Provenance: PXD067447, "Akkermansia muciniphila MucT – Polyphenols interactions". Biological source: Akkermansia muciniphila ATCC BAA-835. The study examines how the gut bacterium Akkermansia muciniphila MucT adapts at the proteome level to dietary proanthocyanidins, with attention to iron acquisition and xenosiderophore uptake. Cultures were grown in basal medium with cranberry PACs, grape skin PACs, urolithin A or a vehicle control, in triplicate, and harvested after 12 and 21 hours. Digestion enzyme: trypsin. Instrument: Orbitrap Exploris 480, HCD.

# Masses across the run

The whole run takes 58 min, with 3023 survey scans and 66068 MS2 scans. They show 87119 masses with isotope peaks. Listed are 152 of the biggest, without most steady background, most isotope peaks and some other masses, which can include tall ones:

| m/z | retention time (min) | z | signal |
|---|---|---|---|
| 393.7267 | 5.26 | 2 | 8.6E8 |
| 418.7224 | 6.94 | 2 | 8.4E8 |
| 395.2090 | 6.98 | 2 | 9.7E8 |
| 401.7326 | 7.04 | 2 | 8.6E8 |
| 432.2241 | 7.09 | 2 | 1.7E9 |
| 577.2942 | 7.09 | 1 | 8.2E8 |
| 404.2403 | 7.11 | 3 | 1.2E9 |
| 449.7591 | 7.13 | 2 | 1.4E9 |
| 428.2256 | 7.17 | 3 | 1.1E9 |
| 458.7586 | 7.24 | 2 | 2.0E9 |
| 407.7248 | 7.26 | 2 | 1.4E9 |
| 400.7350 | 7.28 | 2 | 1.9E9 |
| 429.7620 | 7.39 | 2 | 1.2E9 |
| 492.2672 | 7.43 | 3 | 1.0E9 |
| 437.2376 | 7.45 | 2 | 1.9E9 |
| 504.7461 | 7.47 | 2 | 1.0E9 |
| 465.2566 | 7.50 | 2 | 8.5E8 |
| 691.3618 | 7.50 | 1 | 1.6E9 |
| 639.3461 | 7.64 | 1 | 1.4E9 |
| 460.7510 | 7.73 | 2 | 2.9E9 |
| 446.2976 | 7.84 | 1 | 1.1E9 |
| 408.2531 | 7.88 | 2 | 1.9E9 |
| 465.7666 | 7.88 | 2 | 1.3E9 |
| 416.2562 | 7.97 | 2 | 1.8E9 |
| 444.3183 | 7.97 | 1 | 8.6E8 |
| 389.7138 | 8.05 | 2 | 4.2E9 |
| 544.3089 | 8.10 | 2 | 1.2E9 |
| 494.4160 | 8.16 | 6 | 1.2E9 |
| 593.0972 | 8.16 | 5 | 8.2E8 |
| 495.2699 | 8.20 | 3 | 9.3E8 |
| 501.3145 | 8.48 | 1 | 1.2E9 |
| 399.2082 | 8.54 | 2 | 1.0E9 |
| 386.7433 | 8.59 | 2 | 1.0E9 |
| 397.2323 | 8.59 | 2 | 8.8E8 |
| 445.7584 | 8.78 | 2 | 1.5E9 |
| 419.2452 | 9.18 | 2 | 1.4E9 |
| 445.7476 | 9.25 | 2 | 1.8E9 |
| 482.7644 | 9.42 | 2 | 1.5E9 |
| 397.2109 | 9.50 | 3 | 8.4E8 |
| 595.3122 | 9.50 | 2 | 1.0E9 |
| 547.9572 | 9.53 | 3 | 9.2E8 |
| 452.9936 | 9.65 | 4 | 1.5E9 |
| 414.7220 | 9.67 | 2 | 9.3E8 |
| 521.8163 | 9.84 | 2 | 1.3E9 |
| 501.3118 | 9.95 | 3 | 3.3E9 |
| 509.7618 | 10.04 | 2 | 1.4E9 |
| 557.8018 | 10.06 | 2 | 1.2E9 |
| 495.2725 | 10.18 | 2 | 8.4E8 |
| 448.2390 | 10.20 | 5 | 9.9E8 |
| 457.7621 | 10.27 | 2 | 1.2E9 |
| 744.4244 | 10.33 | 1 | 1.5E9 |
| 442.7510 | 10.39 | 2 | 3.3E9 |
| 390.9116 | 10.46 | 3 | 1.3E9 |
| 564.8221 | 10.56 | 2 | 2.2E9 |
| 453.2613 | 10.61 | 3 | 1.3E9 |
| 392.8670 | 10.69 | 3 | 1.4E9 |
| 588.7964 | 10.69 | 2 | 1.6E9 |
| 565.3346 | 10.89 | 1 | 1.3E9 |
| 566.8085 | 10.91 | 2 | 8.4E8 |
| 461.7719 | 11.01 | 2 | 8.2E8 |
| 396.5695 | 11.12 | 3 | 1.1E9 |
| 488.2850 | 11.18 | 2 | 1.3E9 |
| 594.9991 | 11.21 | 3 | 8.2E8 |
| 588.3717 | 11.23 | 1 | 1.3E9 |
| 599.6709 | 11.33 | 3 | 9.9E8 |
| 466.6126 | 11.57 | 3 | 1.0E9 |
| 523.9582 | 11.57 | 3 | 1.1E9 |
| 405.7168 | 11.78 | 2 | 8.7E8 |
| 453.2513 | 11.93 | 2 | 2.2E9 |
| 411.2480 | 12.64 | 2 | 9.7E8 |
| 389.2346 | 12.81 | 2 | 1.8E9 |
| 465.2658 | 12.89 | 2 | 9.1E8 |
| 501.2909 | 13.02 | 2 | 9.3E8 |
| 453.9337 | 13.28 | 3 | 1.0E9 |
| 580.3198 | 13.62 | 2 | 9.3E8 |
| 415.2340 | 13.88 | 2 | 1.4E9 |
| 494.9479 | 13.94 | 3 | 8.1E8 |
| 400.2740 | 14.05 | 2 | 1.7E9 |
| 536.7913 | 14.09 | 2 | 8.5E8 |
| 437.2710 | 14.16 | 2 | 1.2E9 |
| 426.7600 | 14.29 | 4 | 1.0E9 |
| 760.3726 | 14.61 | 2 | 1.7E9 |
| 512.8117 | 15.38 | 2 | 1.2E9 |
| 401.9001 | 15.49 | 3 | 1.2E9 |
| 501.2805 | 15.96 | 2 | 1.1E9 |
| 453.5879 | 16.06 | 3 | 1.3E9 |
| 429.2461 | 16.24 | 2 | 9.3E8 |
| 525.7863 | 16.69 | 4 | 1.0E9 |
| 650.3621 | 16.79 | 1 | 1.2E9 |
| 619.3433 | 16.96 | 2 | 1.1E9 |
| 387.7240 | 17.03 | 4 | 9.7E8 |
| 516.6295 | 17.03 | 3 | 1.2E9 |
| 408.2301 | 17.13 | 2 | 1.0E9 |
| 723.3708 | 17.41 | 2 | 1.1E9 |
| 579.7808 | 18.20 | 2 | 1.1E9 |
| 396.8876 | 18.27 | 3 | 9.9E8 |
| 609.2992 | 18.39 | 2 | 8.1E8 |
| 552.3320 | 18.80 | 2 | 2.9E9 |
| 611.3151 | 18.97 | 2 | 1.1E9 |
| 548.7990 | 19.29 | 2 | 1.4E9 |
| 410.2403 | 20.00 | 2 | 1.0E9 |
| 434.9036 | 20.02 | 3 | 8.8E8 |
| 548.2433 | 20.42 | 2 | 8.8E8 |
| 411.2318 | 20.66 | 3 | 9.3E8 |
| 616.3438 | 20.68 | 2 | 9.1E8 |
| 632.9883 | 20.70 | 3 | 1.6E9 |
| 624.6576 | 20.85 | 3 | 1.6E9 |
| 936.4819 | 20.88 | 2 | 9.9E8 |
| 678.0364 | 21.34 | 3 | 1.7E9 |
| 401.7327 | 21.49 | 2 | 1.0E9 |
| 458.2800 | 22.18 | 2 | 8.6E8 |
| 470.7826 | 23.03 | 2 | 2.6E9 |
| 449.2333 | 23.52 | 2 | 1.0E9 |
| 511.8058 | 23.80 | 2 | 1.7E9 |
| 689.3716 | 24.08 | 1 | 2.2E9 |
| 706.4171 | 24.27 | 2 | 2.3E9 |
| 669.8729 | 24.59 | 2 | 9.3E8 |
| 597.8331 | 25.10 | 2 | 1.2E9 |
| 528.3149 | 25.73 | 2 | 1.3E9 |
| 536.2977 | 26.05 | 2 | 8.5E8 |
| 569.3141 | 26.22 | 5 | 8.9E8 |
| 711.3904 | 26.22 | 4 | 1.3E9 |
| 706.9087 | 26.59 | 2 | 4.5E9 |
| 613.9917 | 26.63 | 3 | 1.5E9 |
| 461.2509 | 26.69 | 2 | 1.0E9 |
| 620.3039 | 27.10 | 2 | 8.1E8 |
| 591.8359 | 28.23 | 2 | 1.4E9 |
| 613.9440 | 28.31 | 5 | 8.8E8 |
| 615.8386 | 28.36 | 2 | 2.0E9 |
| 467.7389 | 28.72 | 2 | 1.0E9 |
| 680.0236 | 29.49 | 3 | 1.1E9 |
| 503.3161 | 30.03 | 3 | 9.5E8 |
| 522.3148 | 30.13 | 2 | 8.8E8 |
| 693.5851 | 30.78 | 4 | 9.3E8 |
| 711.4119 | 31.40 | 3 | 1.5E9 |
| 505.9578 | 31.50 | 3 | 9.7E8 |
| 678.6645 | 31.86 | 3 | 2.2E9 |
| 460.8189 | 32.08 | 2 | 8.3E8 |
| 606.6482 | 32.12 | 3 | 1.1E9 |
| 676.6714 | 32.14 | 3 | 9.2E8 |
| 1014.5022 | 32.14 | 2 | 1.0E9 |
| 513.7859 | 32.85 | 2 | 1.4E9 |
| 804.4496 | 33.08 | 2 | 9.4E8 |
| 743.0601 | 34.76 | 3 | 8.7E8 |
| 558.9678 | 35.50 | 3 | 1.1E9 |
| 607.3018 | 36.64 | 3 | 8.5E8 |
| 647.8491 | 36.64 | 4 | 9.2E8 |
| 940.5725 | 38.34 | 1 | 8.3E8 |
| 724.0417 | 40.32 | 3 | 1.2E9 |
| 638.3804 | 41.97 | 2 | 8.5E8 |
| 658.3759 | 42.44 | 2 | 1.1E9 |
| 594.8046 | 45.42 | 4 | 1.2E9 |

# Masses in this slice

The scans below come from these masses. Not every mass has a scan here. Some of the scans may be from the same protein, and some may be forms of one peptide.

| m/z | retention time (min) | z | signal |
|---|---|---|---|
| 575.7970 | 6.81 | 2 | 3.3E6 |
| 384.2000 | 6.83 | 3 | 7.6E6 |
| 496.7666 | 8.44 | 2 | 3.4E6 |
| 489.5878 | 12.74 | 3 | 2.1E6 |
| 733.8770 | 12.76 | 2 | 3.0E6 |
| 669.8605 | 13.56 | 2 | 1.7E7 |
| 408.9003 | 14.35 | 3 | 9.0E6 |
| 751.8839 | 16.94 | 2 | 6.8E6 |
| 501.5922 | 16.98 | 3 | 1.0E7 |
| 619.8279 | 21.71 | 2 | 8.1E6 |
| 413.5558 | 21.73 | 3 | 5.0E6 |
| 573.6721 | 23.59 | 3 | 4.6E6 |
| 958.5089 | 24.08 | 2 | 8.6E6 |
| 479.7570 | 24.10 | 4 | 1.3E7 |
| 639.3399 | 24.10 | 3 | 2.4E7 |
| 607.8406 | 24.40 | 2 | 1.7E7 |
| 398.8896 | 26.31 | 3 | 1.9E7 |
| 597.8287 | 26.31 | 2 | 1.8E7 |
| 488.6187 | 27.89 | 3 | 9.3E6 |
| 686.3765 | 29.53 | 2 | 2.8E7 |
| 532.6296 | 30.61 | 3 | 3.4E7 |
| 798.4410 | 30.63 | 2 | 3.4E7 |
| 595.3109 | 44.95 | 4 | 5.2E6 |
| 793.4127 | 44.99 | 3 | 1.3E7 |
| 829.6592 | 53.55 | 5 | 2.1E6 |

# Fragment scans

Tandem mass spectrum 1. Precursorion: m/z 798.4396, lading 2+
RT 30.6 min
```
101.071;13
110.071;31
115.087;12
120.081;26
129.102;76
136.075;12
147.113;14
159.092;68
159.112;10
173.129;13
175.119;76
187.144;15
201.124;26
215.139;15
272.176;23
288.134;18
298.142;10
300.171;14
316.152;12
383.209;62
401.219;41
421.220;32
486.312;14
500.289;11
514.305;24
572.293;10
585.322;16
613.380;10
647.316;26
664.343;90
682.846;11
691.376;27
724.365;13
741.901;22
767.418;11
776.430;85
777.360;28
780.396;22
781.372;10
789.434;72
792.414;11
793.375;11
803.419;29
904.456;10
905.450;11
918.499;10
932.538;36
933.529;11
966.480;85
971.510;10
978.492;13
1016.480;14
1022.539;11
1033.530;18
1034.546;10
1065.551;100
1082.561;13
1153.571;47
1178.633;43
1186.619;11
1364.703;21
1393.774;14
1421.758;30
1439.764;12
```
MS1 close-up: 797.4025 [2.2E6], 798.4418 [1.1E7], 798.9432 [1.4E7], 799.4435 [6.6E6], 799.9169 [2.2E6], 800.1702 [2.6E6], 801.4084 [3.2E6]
Fragment ions: {"175.119": "y1", "664.343": "y6", "1082.561": "y9", "691.376": "y11++", "741.901": "y12++", "215.139": "b2", "401.219": "b3", "514.305": "b4", "613.380": "b5", "776.430": "b6", "932.538": "b7", "1421.758": "b12", "647.316": "y6-NH3", "803.419": "y7-NH3", "966.480": "y8-NH3", "1065.551": "y9-NH3", "1178.633": "y10-NH3", "1364.703": "y11-NH3", "383.209": "b3-H2O", "187.144": "a2", "486.312": "a4", "1393.774": "a12", "789.434": "parent-H2O++", "272.176": "internal WI-CO", "288.134": "internal TW", "300.171": "internal WI", "500.289": "internal TWIV", "136.075": "imm. Y", "159.092": "imm. W"}
Possible peptides:
- ITWIVYRPGYATR, 99%
Source protein: Uncharacterized protein (Amuc_1267, B2URK7)

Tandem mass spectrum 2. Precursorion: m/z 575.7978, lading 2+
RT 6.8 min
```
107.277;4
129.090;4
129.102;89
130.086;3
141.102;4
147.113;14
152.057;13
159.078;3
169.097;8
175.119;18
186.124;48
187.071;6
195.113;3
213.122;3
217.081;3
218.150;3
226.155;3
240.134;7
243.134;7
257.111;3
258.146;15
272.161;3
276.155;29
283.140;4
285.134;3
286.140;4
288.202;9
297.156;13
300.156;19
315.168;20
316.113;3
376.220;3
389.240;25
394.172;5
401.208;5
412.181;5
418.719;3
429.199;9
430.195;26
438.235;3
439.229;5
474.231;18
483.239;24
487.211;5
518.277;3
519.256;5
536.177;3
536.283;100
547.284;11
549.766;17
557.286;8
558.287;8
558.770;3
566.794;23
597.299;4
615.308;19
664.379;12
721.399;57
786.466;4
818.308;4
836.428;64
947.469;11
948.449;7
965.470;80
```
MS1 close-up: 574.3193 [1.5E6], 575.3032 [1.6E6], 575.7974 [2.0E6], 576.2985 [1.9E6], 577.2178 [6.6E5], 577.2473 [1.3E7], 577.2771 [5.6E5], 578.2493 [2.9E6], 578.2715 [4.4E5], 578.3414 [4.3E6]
Fragment ions: {"175.119": "y1", "439.229": "y3", "536.283": "y4", "664.379": "y5", "721.399": "y6", "836.428": "y7", "418.719": "y7++", "965.470": "y8", "483.239": "y8++", "547.284": "y9++", "186.124": "b2", "315.168": "b3", "430.195": "b4", "487.211": "b5", "615.308": "b6", "518.277": "y4-H2O", "519.256": "y4-NH3", "947.469": "y8-H2O", "948.449": "y8-NH3", "474.231": "y8-H2O++", "169.097": "b2-NH3", "297.156": "b3-H2O", "412.181": "b4-H2O", "597.299": "b6-H2O", "566.794": "parent-H2O++", "226.155": "internal KP", "240.134": "internal KE-H2O", "258.146": "internal KE"}
Possible peptides:
- GKEDGKPYTR, 99%
Source protein: Uncharacterized protein (Amuc_1267, B2URK7)

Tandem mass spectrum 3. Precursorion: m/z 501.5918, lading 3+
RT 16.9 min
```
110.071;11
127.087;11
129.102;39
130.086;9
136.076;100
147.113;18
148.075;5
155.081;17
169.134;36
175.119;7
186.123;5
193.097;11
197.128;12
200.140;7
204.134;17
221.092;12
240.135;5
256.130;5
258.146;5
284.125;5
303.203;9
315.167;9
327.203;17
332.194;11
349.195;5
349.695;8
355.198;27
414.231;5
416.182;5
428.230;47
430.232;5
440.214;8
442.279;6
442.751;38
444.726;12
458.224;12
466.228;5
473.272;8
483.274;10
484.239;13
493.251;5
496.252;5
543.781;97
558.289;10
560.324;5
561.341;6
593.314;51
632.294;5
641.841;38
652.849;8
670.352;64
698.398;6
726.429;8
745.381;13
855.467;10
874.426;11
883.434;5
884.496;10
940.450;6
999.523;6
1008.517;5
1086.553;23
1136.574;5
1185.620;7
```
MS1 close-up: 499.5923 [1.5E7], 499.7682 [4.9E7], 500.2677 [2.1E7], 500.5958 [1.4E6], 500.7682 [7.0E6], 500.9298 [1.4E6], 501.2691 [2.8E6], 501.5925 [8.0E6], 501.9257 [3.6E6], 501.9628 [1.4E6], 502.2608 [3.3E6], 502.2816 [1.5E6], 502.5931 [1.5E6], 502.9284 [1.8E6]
Fragment ions: {"147.113": "y1", "204.134": "y2", "332.194": "y4", "558.289": "y6", "884.496": "y9", "442.751": "y9++", "999.523": "y10", "1086.553": "y11", "543.781": "y11++", "1185.620": "y12", "593.314": "y12++", "641.841": "y13++", "428.230": "y13+++", "670.352": "y14++", "221.092": "b2", "129.102": "y1-H2O", "130.086": "y1-NH3", "186.123": "y2-H2O", "258.146": "y3-NH3", "315.167": "y4-NH3", "193.097": "a2", "127.087": "internal GP-CO", "155.081": "internal GP", "169.134": "internal PV-CO", "197.128": "internal PV", "284.125": "internal PEG", "136.076": "imm. Y"}
Possible peptides:
- YGPVSDGRLPEGAGK, 99%
Source protein: Uncharacterized protein (Amuc_1267, B2URK7)

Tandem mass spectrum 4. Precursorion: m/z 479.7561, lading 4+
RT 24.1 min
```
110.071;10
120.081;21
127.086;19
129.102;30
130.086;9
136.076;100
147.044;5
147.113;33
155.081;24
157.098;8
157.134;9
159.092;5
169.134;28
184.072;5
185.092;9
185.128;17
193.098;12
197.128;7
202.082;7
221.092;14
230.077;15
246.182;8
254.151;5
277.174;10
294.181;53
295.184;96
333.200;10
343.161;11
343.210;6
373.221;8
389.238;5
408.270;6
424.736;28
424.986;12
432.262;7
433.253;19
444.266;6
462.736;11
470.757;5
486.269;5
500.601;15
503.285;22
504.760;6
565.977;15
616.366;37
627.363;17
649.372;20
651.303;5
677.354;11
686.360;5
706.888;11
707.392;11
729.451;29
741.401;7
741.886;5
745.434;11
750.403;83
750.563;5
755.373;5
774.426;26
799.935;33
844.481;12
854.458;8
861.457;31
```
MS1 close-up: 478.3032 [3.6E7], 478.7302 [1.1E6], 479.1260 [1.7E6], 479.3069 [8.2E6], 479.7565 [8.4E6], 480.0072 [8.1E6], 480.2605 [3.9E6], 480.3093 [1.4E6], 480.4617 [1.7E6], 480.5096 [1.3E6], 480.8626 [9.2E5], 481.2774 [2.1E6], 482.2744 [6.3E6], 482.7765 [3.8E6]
Relative to scan 3, the neutral mass is about 413.24 Da heavier. The peaks in common include scan 3's b2 and y1. Moved by the same mass, divided by the ion's charge: scan 3's y4 to 745.434 (y7 here), y9++ to 649.372 (y12++ here), y11++ to 750.403 (y14++ here), y12++ to 799.935 (y15++ here), y13+++ to 565.977 (y16+++ here).
Fragment ions: {"147.113": "y1", "246.182": "y2", "432.262": "y3", "745.434": "y7", "373.221": "y7++", "486.269": "y9++", "649.372": "y12++", "433.253": "y12+++", "706.888": "y13++", "750.403": "y14++", "500.601": "y14+++", "799.935": "y15++", "565.977": "y16+++", "424.736": "y16++++", "221.092": "b2", "129.102": "y1-H2O", "130.086": "y1-NH3", "741.401": "y14-H2O++", "741.886": "y14-NH3++", "193.098": "a2", "254.151": "internal GPV", "136.076": "imm. Y", "159.092": "imm. W", "424.986": "y16++++ 13C", "707.392": "y13++ 13C"}
Possible peptides:
- YGPVSDGRLPEGAGKWVK, 99%
Source protein: Uncharacterized protein (Amuc_1267, B2URK7)

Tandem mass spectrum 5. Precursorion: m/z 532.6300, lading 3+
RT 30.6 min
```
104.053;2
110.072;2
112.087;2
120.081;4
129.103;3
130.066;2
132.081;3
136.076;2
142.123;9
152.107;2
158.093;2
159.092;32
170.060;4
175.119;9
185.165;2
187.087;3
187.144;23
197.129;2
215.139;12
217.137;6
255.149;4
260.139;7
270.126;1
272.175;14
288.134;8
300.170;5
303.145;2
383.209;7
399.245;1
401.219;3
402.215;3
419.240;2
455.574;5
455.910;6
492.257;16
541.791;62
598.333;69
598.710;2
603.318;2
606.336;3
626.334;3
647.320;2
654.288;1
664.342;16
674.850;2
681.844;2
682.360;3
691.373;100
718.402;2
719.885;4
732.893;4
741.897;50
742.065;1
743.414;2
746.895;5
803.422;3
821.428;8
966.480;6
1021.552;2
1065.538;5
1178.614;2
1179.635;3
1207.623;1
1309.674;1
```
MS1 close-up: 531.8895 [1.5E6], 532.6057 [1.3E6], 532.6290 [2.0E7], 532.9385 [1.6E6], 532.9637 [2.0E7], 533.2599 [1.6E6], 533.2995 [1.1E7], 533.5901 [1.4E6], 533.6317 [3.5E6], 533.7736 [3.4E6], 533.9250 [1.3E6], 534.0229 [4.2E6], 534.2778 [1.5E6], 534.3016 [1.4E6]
Same neutral mass as scan 1, at another charge and at about the same time. The peaks in common include that scan's b2, b3, y1, y6, y11++ and y12++.
Fragment ions: {"175.119": "y1", "664.342": "y6", "492.257": "y8++", "541.791": "y9++", "598.333": "y10++", "691.373": "y11++", "741.897": "y12++", "215.139": "b2", "401.219": "b3", "158.093": "y1-NH3", "647.320": "y6-NH3", "803.422": "y7-NH3", "402.215": "y7-NH3++", "966.480": "y8-NH3", "1065.538": "y9-NH3", "732.893": "y12-H2O++", "197.129": "b2-H2O", "383.209": "b3-H2O", "187.144": "a2", "260.139": "internal TW-CO", "270.126": "internal TW-H2O", "272.175": "internal WI-CO", "288.134": "internal TW", "300.170": "internal WI", "419.240": "internal VYR", "112.087": "imm. R-NH3", "136.076": "imm. Y", "159.092": "imm. W"}
Possible peptides:
- ITWIVYRPGYATR, 99%
Source protein: Uncharacterized protein (Amuc_1267, B2URK7)

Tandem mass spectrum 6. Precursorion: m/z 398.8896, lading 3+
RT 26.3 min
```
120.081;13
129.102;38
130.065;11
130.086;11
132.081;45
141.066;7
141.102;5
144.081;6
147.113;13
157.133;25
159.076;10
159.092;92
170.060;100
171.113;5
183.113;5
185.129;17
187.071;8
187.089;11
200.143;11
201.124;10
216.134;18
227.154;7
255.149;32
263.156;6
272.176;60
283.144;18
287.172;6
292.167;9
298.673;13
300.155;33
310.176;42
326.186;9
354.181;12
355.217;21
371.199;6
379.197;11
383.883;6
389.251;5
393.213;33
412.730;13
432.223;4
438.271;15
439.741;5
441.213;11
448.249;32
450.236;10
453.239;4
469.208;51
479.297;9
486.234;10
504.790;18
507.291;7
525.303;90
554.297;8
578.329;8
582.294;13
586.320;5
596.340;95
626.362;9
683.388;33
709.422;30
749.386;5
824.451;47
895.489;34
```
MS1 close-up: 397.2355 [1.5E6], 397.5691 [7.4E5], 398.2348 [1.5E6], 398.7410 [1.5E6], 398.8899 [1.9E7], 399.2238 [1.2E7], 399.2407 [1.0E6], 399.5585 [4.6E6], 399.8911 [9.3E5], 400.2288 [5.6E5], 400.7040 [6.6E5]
Fragment ions: {"147.113": "y1", "310.176": "y2", "438.271": "y3", "525.303": "y4", "263.156": "y4++", "596.340": "y5", "298.673": "y5++", "709.422": "y6", "355.217": "y6++", "824.451": "y7", "412.730": "y7++", "895.489": "y8", "448.249": "y8++", "504.790": "y9++", "486.234": "b4", "129.102": "y1-H2O", "130.086": "y1-NH3", "292.167": "y2-H2O", "507.291": "y4-H2O", "578.329": "y5-H2O", "272.176": "a2", "393.213": "parent-NH3+++", "141.066": "internal AS-H2O", "157.133": "internal IA-CO", "159.076": "internal AS", "185.129": "internal IA", "187.071": "internal AD", "216.134": "internal SK", "287.172": "internal ASK", "300.155": "internal IAD", "379.197": "internal SKY", "450.236": "internal ASKY", "159.092": "imm. W"}
Possible peptides:
- WIADLASKYK, 99%
Source protein: Uncharacterized protein (Amuc_1267, B2URK7)

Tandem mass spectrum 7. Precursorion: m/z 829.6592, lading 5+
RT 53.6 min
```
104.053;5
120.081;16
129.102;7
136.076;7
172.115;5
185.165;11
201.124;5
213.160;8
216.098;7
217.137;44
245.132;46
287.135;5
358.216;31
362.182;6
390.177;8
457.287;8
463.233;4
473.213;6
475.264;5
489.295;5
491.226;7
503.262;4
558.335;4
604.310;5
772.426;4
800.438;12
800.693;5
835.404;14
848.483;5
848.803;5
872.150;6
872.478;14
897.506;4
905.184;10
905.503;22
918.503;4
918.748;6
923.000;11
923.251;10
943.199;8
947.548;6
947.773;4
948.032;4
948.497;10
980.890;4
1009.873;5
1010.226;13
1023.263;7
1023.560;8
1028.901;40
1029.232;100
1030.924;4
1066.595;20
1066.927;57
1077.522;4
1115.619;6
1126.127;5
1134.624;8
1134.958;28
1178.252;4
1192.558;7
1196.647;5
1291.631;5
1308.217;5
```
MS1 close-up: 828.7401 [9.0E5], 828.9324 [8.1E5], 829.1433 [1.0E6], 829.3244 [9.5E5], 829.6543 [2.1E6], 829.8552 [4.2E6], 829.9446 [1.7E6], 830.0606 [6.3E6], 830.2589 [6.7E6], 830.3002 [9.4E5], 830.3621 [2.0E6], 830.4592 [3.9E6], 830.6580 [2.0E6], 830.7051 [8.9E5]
Fragment ions: no ion series assigned
Possible peptides: unknown

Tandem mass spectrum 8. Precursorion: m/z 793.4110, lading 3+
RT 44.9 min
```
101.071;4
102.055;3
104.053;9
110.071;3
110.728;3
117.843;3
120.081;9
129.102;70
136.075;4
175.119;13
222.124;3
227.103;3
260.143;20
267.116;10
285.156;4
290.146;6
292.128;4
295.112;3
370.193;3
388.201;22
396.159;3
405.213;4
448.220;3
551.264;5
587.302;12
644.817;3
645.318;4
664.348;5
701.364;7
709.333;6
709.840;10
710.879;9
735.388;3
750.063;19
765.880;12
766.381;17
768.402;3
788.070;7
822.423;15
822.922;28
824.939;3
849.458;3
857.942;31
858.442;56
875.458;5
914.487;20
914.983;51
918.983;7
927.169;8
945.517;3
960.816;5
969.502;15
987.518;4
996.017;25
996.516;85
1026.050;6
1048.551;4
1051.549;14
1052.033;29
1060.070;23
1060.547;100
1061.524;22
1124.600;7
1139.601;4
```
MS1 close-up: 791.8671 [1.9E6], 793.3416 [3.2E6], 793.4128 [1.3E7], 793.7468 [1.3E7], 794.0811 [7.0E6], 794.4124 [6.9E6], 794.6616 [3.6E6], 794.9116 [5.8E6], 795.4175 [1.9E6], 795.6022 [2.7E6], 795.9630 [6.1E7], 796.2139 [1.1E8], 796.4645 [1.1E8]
Fragment ions: {"175.119": "y1", "290.146": "y2", "587.302": "y11++", "644.817": "y12++", "709.333": "y13++", "765.880": "y14++", "822.423": "y15++", "857.942": "y16++", "914.487": "y17++", "996.017": "y18++", "260.143": "b2", "388.201": "b3", "551.264": "b4", "664.348": "b5", "735.388": "b6", "370.193": "b3-H2O", "405.213": "internal QYL", "101.071": "imm. Q", "102.055": "imm. E", "104.053": "imm. M", "136.075": "imm. Y", "645.318": "y12++ 13C", "709.840": "y13++ 13C", "766.381": "y14++ 13C", "822.922": "y15++ 13C", "858.442": "y16++ 13C"}
Possible peptides:
- MKQYLALLEDVLSNGAGREDR, 99%
Source protein: Thymidylate synthase (thyA, B2UP71)

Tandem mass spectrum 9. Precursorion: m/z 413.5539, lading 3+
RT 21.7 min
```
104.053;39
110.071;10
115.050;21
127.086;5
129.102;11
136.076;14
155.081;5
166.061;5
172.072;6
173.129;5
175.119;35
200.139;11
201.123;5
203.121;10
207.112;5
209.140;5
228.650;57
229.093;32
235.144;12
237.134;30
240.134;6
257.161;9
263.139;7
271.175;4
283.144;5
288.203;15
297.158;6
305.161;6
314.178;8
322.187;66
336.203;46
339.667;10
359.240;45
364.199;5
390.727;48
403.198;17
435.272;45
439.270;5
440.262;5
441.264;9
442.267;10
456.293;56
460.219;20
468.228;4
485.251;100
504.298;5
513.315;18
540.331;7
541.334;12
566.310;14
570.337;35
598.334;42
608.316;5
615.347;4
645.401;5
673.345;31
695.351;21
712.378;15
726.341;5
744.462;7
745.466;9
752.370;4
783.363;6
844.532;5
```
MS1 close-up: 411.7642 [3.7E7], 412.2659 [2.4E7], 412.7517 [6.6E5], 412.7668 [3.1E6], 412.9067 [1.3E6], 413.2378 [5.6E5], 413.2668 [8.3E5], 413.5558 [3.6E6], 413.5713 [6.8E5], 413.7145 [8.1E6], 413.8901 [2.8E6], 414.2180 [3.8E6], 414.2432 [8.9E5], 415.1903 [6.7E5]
Fragment ions: {"175.119": "y1", "288.203": "y2", "359.240": "y3", "456.293": "y4", "228.650": "y4++", "513.315": "y5", "257.161": "y5++", "570.337": "y6", "673.345": "y7", "237.134": "b2", "336.203": "b3", "435.272": "b4", "566.310": "b5", "726.341": "b7", "783.363": "b8", "271.175": "y2-NH3", "439.270": "y4-NH3", "209.140": "a2", "115.050": "internal GG", "127.086": "internal GP-CO", "155.081": "internal GP", "104.053": "imm. M", "110.071": "imm. H"}
Possible peptides:
- VHVVMCGGPALR, 99%
Source protein: Uncharacterized protein (Amuc_1267, B2URK7)

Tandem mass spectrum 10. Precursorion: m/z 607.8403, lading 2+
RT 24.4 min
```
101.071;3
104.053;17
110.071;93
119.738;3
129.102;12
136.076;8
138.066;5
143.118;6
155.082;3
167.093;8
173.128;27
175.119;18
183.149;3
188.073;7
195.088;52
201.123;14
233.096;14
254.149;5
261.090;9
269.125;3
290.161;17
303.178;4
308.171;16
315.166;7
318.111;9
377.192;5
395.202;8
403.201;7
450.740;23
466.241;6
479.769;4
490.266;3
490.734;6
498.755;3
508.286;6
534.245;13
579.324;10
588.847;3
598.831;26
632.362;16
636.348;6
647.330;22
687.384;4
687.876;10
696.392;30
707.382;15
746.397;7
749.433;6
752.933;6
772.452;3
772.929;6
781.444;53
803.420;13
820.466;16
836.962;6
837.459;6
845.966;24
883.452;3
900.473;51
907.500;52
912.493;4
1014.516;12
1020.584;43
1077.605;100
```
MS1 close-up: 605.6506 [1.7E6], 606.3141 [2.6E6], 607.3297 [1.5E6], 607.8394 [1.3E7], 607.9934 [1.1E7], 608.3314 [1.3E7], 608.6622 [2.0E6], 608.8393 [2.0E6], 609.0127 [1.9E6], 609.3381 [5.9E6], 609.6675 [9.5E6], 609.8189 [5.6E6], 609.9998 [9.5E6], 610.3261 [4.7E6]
Fragment ions: {"175.119": "y1", "303.178": "y2", "466.241": "y3", "579.324": "y4", "707.382": "y5", "820.466": "y6", "907.500": "y7", "1020.584": "y8", "1077.605": "y9", "195.088": "b2", "308.171": "b3", "395.202": "b4", "508.286": "b5", "636.348": "b6", "749.433": "b7", "912.493": "b8", "290.161": "b3-H2O", "377.192": "b4-H2O", "167.093": "a2", "598.831": "parent-H2O++", "173.128": "internal LS-CO", "201.123": "internal LS", "101.071": "imm. Q", "110.071": "imm. H", "136.076": "imm. Y"}
Possible peptides:
- HGLSLQLYQR, 90%
Source protein: Thymidylate synthase (thyA, B2UP71)

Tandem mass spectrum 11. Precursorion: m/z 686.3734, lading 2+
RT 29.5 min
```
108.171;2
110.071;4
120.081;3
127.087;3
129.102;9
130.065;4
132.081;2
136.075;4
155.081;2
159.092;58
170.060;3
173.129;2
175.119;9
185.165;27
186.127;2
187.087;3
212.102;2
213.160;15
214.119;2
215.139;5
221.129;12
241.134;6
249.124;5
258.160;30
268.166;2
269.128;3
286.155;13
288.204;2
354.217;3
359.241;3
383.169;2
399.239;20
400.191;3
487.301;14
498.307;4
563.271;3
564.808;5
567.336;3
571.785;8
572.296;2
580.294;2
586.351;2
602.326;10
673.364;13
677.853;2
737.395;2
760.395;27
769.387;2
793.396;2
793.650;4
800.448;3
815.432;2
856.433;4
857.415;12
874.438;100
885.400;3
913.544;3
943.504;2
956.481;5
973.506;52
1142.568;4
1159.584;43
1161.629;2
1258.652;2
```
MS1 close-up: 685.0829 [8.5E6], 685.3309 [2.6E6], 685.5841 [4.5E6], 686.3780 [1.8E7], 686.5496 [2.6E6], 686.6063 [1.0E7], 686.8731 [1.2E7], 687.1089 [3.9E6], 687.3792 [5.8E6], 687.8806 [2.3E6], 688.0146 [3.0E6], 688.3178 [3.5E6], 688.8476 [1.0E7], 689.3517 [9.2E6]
Fragment ions: {"175.119": "y1", "288.204": "y2", "359.241": "y3", "487.301": "y4", "602.326": "y5", "673.364": "y6", "760.395": "y7", "874.438": "y8", "973.506": "y9", "1159.584": "y10", "580.294": "y10++", "1258.652": "y11", "213.160": "b2", "399.239": "b3", "498.307": "b4", "856.433": "y8-H2O", "857.415": "y8-NH3", "956.481": "y9-NH3", "1142.568": "y10-NH3", "571.785": "y10-NH3++", "185.165": "a2", "677.853": "parent-NH3++", "214.119": "internal VN", "258.160": "internal VW-CO", "286.155": "internal VW", "159.092": "imm. W"}
Possible peptides:
- LVWVNSADQAIR, 99%
Source protein: Uncharacterized protein (Amuc_1267, B2URK7)

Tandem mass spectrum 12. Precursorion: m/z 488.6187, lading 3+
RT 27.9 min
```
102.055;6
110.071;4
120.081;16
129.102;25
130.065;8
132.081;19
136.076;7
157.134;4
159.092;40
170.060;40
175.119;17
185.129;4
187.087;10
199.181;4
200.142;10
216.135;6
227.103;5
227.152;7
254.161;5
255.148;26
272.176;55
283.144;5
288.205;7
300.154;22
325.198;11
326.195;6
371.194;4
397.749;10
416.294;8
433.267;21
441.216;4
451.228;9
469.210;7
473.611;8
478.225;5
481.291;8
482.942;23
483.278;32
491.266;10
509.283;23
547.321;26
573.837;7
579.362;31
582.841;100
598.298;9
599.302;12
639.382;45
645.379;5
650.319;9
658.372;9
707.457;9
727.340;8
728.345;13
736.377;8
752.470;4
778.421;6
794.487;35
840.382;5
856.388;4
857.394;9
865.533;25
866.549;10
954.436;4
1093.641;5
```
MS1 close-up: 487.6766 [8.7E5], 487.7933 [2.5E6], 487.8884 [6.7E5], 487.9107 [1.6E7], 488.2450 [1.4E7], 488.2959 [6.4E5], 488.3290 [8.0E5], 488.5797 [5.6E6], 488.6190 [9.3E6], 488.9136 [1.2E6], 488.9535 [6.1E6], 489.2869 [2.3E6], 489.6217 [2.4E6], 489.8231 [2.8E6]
Against scan 6, this peptide measures about 269.19 Da heavier. Shifted by that mass, divided by the ion's charge: scan 6's y1 to 416.294 (y3 here), y2 to 579.362 (y4 here), y3 to 707.457 (y5 here), y4 to 794.487 (y6 here), y4++ to 397.749 (y6++ here).
Fragment ions: {"175.119": "y1", "288.205": "y2", "416.294": "y3", "579.362": "y4", "707.457": "y5", "794.487": "y6", "397.749": "y6++", "865.533": "y7", "433.267": "y7++", "1093.641": "y9", "547.321": "y9++", "582.841": "y10++", "639.382": "y11++", "645.379": "b11++", "200.142": "y3-NH3++", "481.291": "y8-NH3++", "573.837": "y10-H2O++", "272.176": "a2", "482.942": "parent-NH3+++", "157.134": "internal IA-CO", "185.129": "internal IA", "216.135": "internal SK", "300.154": "internal IAD", "371.194": "internal ADLA", "136.076": "imm. Y", "159.092": "imm. W", "483.278": "parent-NH3+++ 13C"}
Possible peptides:
- WIADLASKYKIR, 99%
Source protein: Uncharacterized protein (Amuc_1267, B2URK7)
Further peaks fit a co-eluting peptide: RPAPSPEEFFER (3+, m/z 487.91): b2 254.161, b3 325.198, y3 451.228, b5 509.283, y4 598.298, y5 727.340, y6 856.388

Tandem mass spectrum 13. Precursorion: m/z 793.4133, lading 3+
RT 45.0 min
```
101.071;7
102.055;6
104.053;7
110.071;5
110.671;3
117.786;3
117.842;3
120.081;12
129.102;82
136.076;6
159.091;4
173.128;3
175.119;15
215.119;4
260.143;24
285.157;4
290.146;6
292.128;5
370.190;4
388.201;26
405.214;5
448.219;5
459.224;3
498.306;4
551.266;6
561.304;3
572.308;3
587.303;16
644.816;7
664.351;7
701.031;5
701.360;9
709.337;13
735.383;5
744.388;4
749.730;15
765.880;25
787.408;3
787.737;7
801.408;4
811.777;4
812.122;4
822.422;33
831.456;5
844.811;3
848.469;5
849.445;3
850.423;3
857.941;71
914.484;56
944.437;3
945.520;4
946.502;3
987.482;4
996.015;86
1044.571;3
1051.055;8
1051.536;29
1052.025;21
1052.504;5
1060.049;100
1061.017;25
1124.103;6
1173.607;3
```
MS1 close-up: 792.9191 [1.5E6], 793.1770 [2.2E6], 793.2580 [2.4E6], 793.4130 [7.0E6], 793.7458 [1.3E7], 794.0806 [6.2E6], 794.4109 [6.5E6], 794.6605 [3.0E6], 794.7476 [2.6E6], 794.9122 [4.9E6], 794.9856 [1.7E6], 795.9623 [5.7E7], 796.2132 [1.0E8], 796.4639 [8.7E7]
The same precursor as scan 8 and at about the same time. The peaks in common include scan 8's y11++, y12++, y13++, y14++, y15++, y16++, y17++ and y18++.
Fragment ions: {"175.119": "y1", "290.146": "y2", "1173.607": "y11", "587.303": "y11++", "644.816": "y12++", "709.337": "y13++", "765.880": "y14++", "822.422": "y15++", "857.941": "y16++", "914.484": "y17++", "996.015": "y18++", "1060.049": "y19++", "749.730": "y20+++", "260.143": "b2", "388.201": "b3", "551.266": "b4", "664.351": "b5", "735.383": "b6", "848.469": "b7", "1051.536": "y19-NH3++", "370.190": "b3-H2O", "744.388": "b13-NH3++", "787.408": "parent-H2O+++", "787.737": "parent-NH3+++", "292.128": "internal QY", "405.214": "internal QYL", "101.071": "imm. Q", "102.055": "imm. E", "104.053": "imm. M", "136.076": "imm. Y"}
Possible peptides:
- MKQYLALLEDVLSNGAGREDR, 99%
Source protein: Thymidylate synthase (thyA, B2UP71)

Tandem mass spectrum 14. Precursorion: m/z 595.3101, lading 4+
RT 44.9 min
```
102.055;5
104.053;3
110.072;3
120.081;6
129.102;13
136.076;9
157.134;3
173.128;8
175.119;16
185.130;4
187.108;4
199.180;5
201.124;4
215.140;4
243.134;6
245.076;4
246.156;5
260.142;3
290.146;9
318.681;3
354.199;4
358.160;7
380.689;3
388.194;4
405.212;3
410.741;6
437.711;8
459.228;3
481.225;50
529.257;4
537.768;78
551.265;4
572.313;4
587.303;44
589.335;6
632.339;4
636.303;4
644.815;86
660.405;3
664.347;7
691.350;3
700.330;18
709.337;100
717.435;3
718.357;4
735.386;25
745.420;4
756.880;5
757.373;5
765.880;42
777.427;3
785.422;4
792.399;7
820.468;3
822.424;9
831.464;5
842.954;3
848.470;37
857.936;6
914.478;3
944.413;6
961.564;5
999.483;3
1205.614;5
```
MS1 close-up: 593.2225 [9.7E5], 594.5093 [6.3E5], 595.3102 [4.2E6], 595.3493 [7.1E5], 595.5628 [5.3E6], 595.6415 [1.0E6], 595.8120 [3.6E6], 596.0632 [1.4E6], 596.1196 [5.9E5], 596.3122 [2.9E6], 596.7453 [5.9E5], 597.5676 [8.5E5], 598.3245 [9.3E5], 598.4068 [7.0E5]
Same neutral mass as scan 8, in a different charge state and at about the same time. The peaks in common include scan 8's y2, y11++, y12++, y13++, y14++, y15++, y16++ and y17++.
Fragment ions: {"175.119": "y1", "290.146": "y2", "380.689": "y7++", "437.711": "y8++", "481.225": "y9++", "537.768": "y10++", "587.303": "y11++", "644.815": "y12++", "709.337": "y13++", "765.880": "y14++", "822.424": "y15++", "857.936": "y16++", "914.478": "y17++", "260.142": "b2", "551.265": "b4", "664.347": "b5", "735.386": "b6", "848.470": "b7", "1205.614": "b10", "944.413": "y9-NH3", "529.257": "y10-NH3++", "636.303": "y12-NH3++", "700.330": "y13-H2O++", "756.880": "y14-H2O++", "757.373": "y14-NH3++", "718.357": "b6-NH3", "157.134": "internal LA-CO", "173.128": "internal LS-CO", "185.130": "internal LA", "201.124": "internal LS", "215.140": "internal LE-CO", "243.134": "internal LE", "245.076": "internal ED", "358.160": "internal LED", "405.212": "internal QYL", "102.055": "imm. E", "104.053": "imm. M", "136.076": "imm. Y"}
Possible peptides:
- MKQYLALLEDVLSNGAGREDR, 98%
Source protein: Thymidylate synthase (thyA, B2UP71)

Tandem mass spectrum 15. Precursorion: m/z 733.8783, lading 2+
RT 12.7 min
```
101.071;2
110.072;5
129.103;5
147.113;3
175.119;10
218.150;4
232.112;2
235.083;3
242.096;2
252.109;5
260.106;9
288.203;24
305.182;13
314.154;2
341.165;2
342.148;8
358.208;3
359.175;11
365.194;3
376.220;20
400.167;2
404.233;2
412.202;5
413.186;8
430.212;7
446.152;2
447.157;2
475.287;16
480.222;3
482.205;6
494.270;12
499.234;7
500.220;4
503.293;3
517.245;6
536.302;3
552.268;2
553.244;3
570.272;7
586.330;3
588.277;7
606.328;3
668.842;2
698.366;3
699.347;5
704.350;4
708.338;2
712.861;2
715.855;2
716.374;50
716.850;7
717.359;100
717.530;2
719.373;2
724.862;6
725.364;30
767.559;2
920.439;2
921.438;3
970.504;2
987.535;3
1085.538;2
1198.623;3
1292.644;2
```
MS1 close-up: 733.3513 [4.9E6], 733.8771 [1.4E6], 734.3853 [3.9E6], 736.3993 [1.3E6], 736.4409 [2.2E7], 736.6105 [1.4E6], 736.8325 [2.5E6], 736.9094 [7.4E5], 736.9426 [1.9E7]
Fragment ions: {"175.119": "y1", "503.293": "y4", "987.535": "y8", "494.270": "y8++", "252.109": "b2", "365.194": "b3", "480.222": "b4", "1292.644": "b11", "358.208": "y3-NH3", "970.504": "y8-NH3", "1085.538": "y9-NH3", "1198.623": "y10-NH3", "235.083": "b2-NH3", "725.364": "parent-NH3++", "101.071": "imm. Q", "110.072": "imm. H"}
Possible peptides:
- NHLDQAREQLSR, 90%
Source protein: Thymidylate synthase (thyA, B2UP71)

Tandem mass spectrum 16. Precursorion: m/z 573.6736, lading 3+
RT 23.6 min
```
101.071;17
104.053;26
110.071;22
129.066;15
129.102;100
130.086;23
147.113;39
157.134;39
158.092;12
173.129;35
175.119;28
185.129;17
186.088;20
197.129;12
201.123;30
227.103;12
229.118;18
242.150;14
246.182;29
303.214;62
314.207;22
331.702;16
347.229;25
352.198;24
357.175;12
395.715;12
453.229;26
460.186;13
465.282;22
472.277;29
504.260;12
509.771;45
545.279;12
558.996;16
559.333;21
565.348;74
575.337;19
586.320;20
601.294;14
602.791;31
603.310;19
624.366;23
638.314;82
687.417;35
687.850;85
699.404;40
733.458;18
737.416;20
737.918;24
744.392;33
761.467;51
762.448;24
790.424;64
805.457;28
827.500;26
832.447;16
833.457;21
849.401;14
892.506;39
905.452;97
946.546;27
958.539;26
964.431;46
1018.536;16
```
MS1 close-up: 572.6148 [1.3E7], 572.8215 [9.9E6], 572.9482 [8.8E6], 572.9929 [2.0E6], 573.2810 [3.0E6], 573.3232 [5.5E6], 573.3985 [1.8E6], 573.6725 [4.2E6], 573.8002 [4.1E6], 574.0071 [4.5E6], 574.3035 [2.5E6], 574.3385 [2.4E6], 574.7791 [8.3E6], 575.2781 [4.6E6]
Fragment ions: {"147.113": "y1", "246.182": "y2", "472.277": "y4", "586.320": "y5", "699.404": "y6", "827.500": "y7", "958.539": "y8", "565.348": "b5", "331.702": "b6++", "761.467": "b7", "892.506": "b8", "624.366": "b11++", "737.416": "b13++", "129.102": "y1-H2O", "130.086": "y1-NH3", "104.053": "imm. M", "737.918": "b13++ 13C"}
Possible peptides:
- TPRPLPVMKLNPEVK, 99%
Source protein: Thymidylate synthase (thyA, B2UP71)
Further peaks fit a co-eluting peptide: GALDCLGVDKR (2+, m/z 573.80): b2 129.066, y1 175.119, b3 242.150, y2 303.214, b4 357.175, b5 460.186, y6 687.417, y7 790.424, y8 905.452, y9 1018.536

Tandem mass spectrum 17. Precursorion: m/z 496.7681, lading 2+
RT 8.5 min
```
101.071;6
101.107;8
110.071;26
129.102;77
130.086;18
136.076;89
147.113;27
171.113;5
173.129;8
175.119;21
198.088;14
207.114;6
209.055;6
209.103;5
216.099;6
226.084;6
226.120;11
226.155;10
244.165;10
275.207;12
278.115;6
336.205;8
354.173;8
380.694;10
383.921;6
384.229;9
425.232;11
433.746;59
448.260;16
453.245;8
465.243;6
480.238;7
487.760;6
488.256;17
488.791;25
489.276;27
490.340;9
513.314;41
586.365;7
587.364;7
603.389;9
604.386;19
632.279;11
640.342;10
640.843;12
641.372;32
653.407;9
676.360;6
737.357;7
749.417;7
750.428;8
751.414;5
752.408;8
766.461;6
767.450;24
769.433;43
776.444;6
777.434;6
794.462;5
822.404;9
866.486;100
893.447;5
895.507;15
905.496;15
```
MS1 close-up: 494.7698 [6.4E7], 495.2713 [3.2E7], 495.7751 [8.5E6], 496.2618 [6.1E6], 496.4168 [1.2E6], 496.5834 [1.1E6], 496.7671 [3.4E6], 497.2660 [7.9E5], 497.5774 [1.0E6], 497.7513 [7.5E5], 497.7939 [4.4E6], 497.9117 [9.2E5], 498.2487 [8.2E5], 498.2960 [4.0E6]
Fragment ions: no ion series assigned
Possible peptides: none found

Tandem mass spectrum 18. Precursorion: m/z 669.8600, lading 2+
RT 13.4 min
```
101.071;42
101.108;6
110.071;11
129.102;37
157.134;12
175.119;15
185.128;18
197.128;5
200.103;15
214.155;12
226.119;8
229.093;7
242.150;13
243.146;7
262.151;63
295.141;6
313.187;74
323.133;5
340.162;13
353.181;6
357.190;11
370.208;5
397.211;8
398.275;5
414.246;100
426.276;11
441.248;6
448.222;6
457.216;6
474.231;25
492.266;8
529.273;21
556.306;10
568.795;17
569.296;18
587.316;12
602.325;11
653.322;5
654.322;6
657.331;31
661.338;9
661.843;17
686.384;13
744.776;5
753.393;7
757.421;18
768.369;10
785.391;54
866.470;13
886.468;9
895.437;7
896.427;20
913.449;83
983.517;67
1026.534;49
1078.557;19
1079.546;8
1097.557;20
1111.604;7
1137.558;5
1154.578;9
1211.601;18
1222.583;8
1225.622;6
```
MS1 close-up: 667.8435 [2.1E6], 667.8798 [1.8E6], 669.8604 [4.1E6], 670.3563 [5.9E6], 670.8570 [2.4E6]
Fragment ions: {"175.119": "y1", "414.246": "y4", "529.273": "y5", "657.331": "y6", "785.391": "y7", "913.449": "y8", "1026.534": "y9", "1225.622": "y11", "185.128": "b2", "313.187": "b3", "426.276": "b4", "768.369": "y7-NH3", "895.437": "y8-H2O", "896.427": "y8-NH3", "448.222": "y8-H2O++", "1137.558": "y10-NH3", "568.795": "y10-H2O++", "157.134": "a2", "398.275": "a4", "200.103": "internal AQ", "214.155": "internal QI-CO", "242.150": "internal QI", "370.208": "internal QIQ", "441.248": "internal AQIQ", "101.071": "imm. Q", "569.296": "y10-H2O++ 13C"}
Possible peptides:
- IAQIQQQDPAAR, 99%
Source protein: Uncharacterized protein (Amuc_1267, B2URK7)
Further peaks fit a co-eluting peptide: KNNPEAVIPDSR (2+, m/z 670.35): b2 243.146, y2 262.151, b3 357.190, y4 474.231, y5 587.316, b6 654.322, y6 686.384, b7 753.393, y7 757.421, b8 866.470, y8 886.468, y9 983.517, b10 1078.557, y10 1097.557, y11 1211.601

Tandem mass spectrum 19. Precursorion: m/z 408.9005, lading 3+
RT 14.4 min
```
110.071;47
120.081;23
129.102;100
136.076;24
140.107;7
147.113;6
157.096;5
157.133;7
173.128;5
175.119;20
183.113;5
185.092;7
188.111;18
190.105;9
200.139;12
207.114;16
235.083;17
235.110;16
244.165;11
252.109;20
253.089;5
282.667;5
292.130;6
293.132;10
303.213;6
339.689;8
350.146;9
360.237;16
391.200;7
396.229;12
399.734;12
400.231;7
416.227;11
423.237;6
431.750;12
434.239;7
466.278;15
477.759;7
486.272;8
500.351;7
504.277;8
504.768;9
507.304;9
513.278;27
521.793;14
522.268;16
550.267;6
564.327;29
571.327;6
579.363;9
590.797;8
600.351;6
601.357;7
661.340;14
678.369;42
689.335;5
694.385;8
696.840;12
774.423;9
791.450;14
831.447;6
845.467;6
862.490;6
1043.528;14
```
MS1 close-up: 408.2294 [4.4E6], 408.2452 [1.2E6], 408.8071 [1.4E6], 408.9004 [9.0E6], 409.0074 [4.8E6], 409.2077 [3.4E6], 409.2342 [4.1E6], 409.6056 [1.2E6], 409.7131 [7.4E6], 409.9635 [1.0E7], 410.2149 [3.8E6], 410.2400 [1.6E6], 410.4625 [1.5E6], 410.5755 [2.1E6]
Fragment ions: no ion series assigned
Possible peptides: unassigned
Seems to contain ions of: VNHPSLPDHPDHDLYKR (5+, m/z 408.81): y1 175.119, y2 303.213, y3 466.278, y4 579.363, y5 694.385, y6 831.447, y8 1043.528

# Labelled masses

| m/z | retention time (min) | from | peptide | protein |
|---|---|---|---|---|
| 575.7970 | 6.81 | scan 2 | GKEDGKPYTR | Uncharacterized protein (B2URK7) |
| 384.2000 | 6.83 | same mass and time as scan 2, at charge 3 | GKEDGKPYTR | Uncharacterized protein (B2URK7) |
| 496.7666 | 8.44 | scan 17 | not assigned | - |
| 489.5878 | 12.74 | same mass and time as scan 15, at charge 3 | NHLDQAREQLSR | thyA |
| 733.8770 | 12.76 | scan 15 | NHLDQAREQLSR | thyA |
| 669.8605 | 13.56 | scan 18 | IAQIQQQDPAAR | Uncharacterized protein (B2URK7) |
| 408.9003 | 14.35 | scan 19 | not assigned | - |
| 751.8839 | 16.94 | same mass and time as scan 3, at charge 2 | YGPVSDGRLPEGAGK | Uncharacterized protein (B2URK7) |
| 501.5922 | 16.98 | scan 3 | YGPVSDGRLPEGAGK | Uncharacterized protein (B2URK7) |
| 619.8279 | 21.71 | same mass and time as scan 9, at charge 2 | VHVVMCGGPALR | Uncharacterized protein (B2URK7) |
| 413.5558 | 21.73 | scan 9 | VHVVMCGGPALR | Uncharacterized protein (B2URK7) |
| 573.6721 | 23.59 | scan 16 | TPRPLPVMKLNPEVK | thyA |
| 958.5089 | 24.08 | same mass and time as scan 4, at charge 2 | YGPVSDGRLPEGAGKWVK | Uncharacterized protein (B2URK7) |
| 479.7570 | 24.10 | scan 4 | YGPVSDGRLPEGAGKWVK | Uncharacterized protein (B2URK7) |
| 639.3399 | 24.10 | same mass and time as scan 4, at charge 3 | YGPVSDGRLPEGAGKWVK | Uncharacterized protein (B2URK7) |
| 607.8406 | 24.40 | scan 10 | HGLSLQLYQR | thyA |
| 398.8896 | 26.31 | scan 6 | WIADLASKYK | Uncharacterized protein (B2URK7) |
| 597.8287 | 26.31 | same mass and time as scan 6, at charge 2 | WIADLASKYK | Uncharacterized protein (B2URK7) |
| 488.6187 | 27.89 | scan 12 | WIADLASKYKIR | Uncharacterized protein (B2URK7) |
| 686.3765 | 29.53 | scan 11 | LVWVNSADQAIR | Uncharacterized protein (B2URK7) |
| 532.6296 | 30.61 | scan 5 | ITWIVYRPGYATR | Uncharacterized protein (B2URK7) |
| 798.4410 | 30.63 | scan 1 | ITWIVYRPGYATR | Uncharacterized protein (B2URK7) |
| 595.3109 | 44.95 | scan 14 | MKQYLALLEDVLSNGAGREDR | thyA |
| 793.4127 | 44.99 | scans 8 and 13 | MKQYLALLEDVLSNGAGREDR | thyA |
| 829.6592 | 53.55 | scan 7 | not assigned | - |

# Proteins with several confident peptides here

- Scans 1, 2, 3, 4, 5, 6, 9, 11, 12 and 18: 9 peptides of Uncharacterized protein (Amuc_1267, B2URK7). These scans cover residues 22-33, 60-118 and 212-229 of its 229 residues.
- Scans 8, 10, 13, 14, 15 and 16: 4 peptides of Thymidylate synthase (thyA, B2UP71). These scans cover residues 1-21, 164-173 and 218-244 of its 271 residues.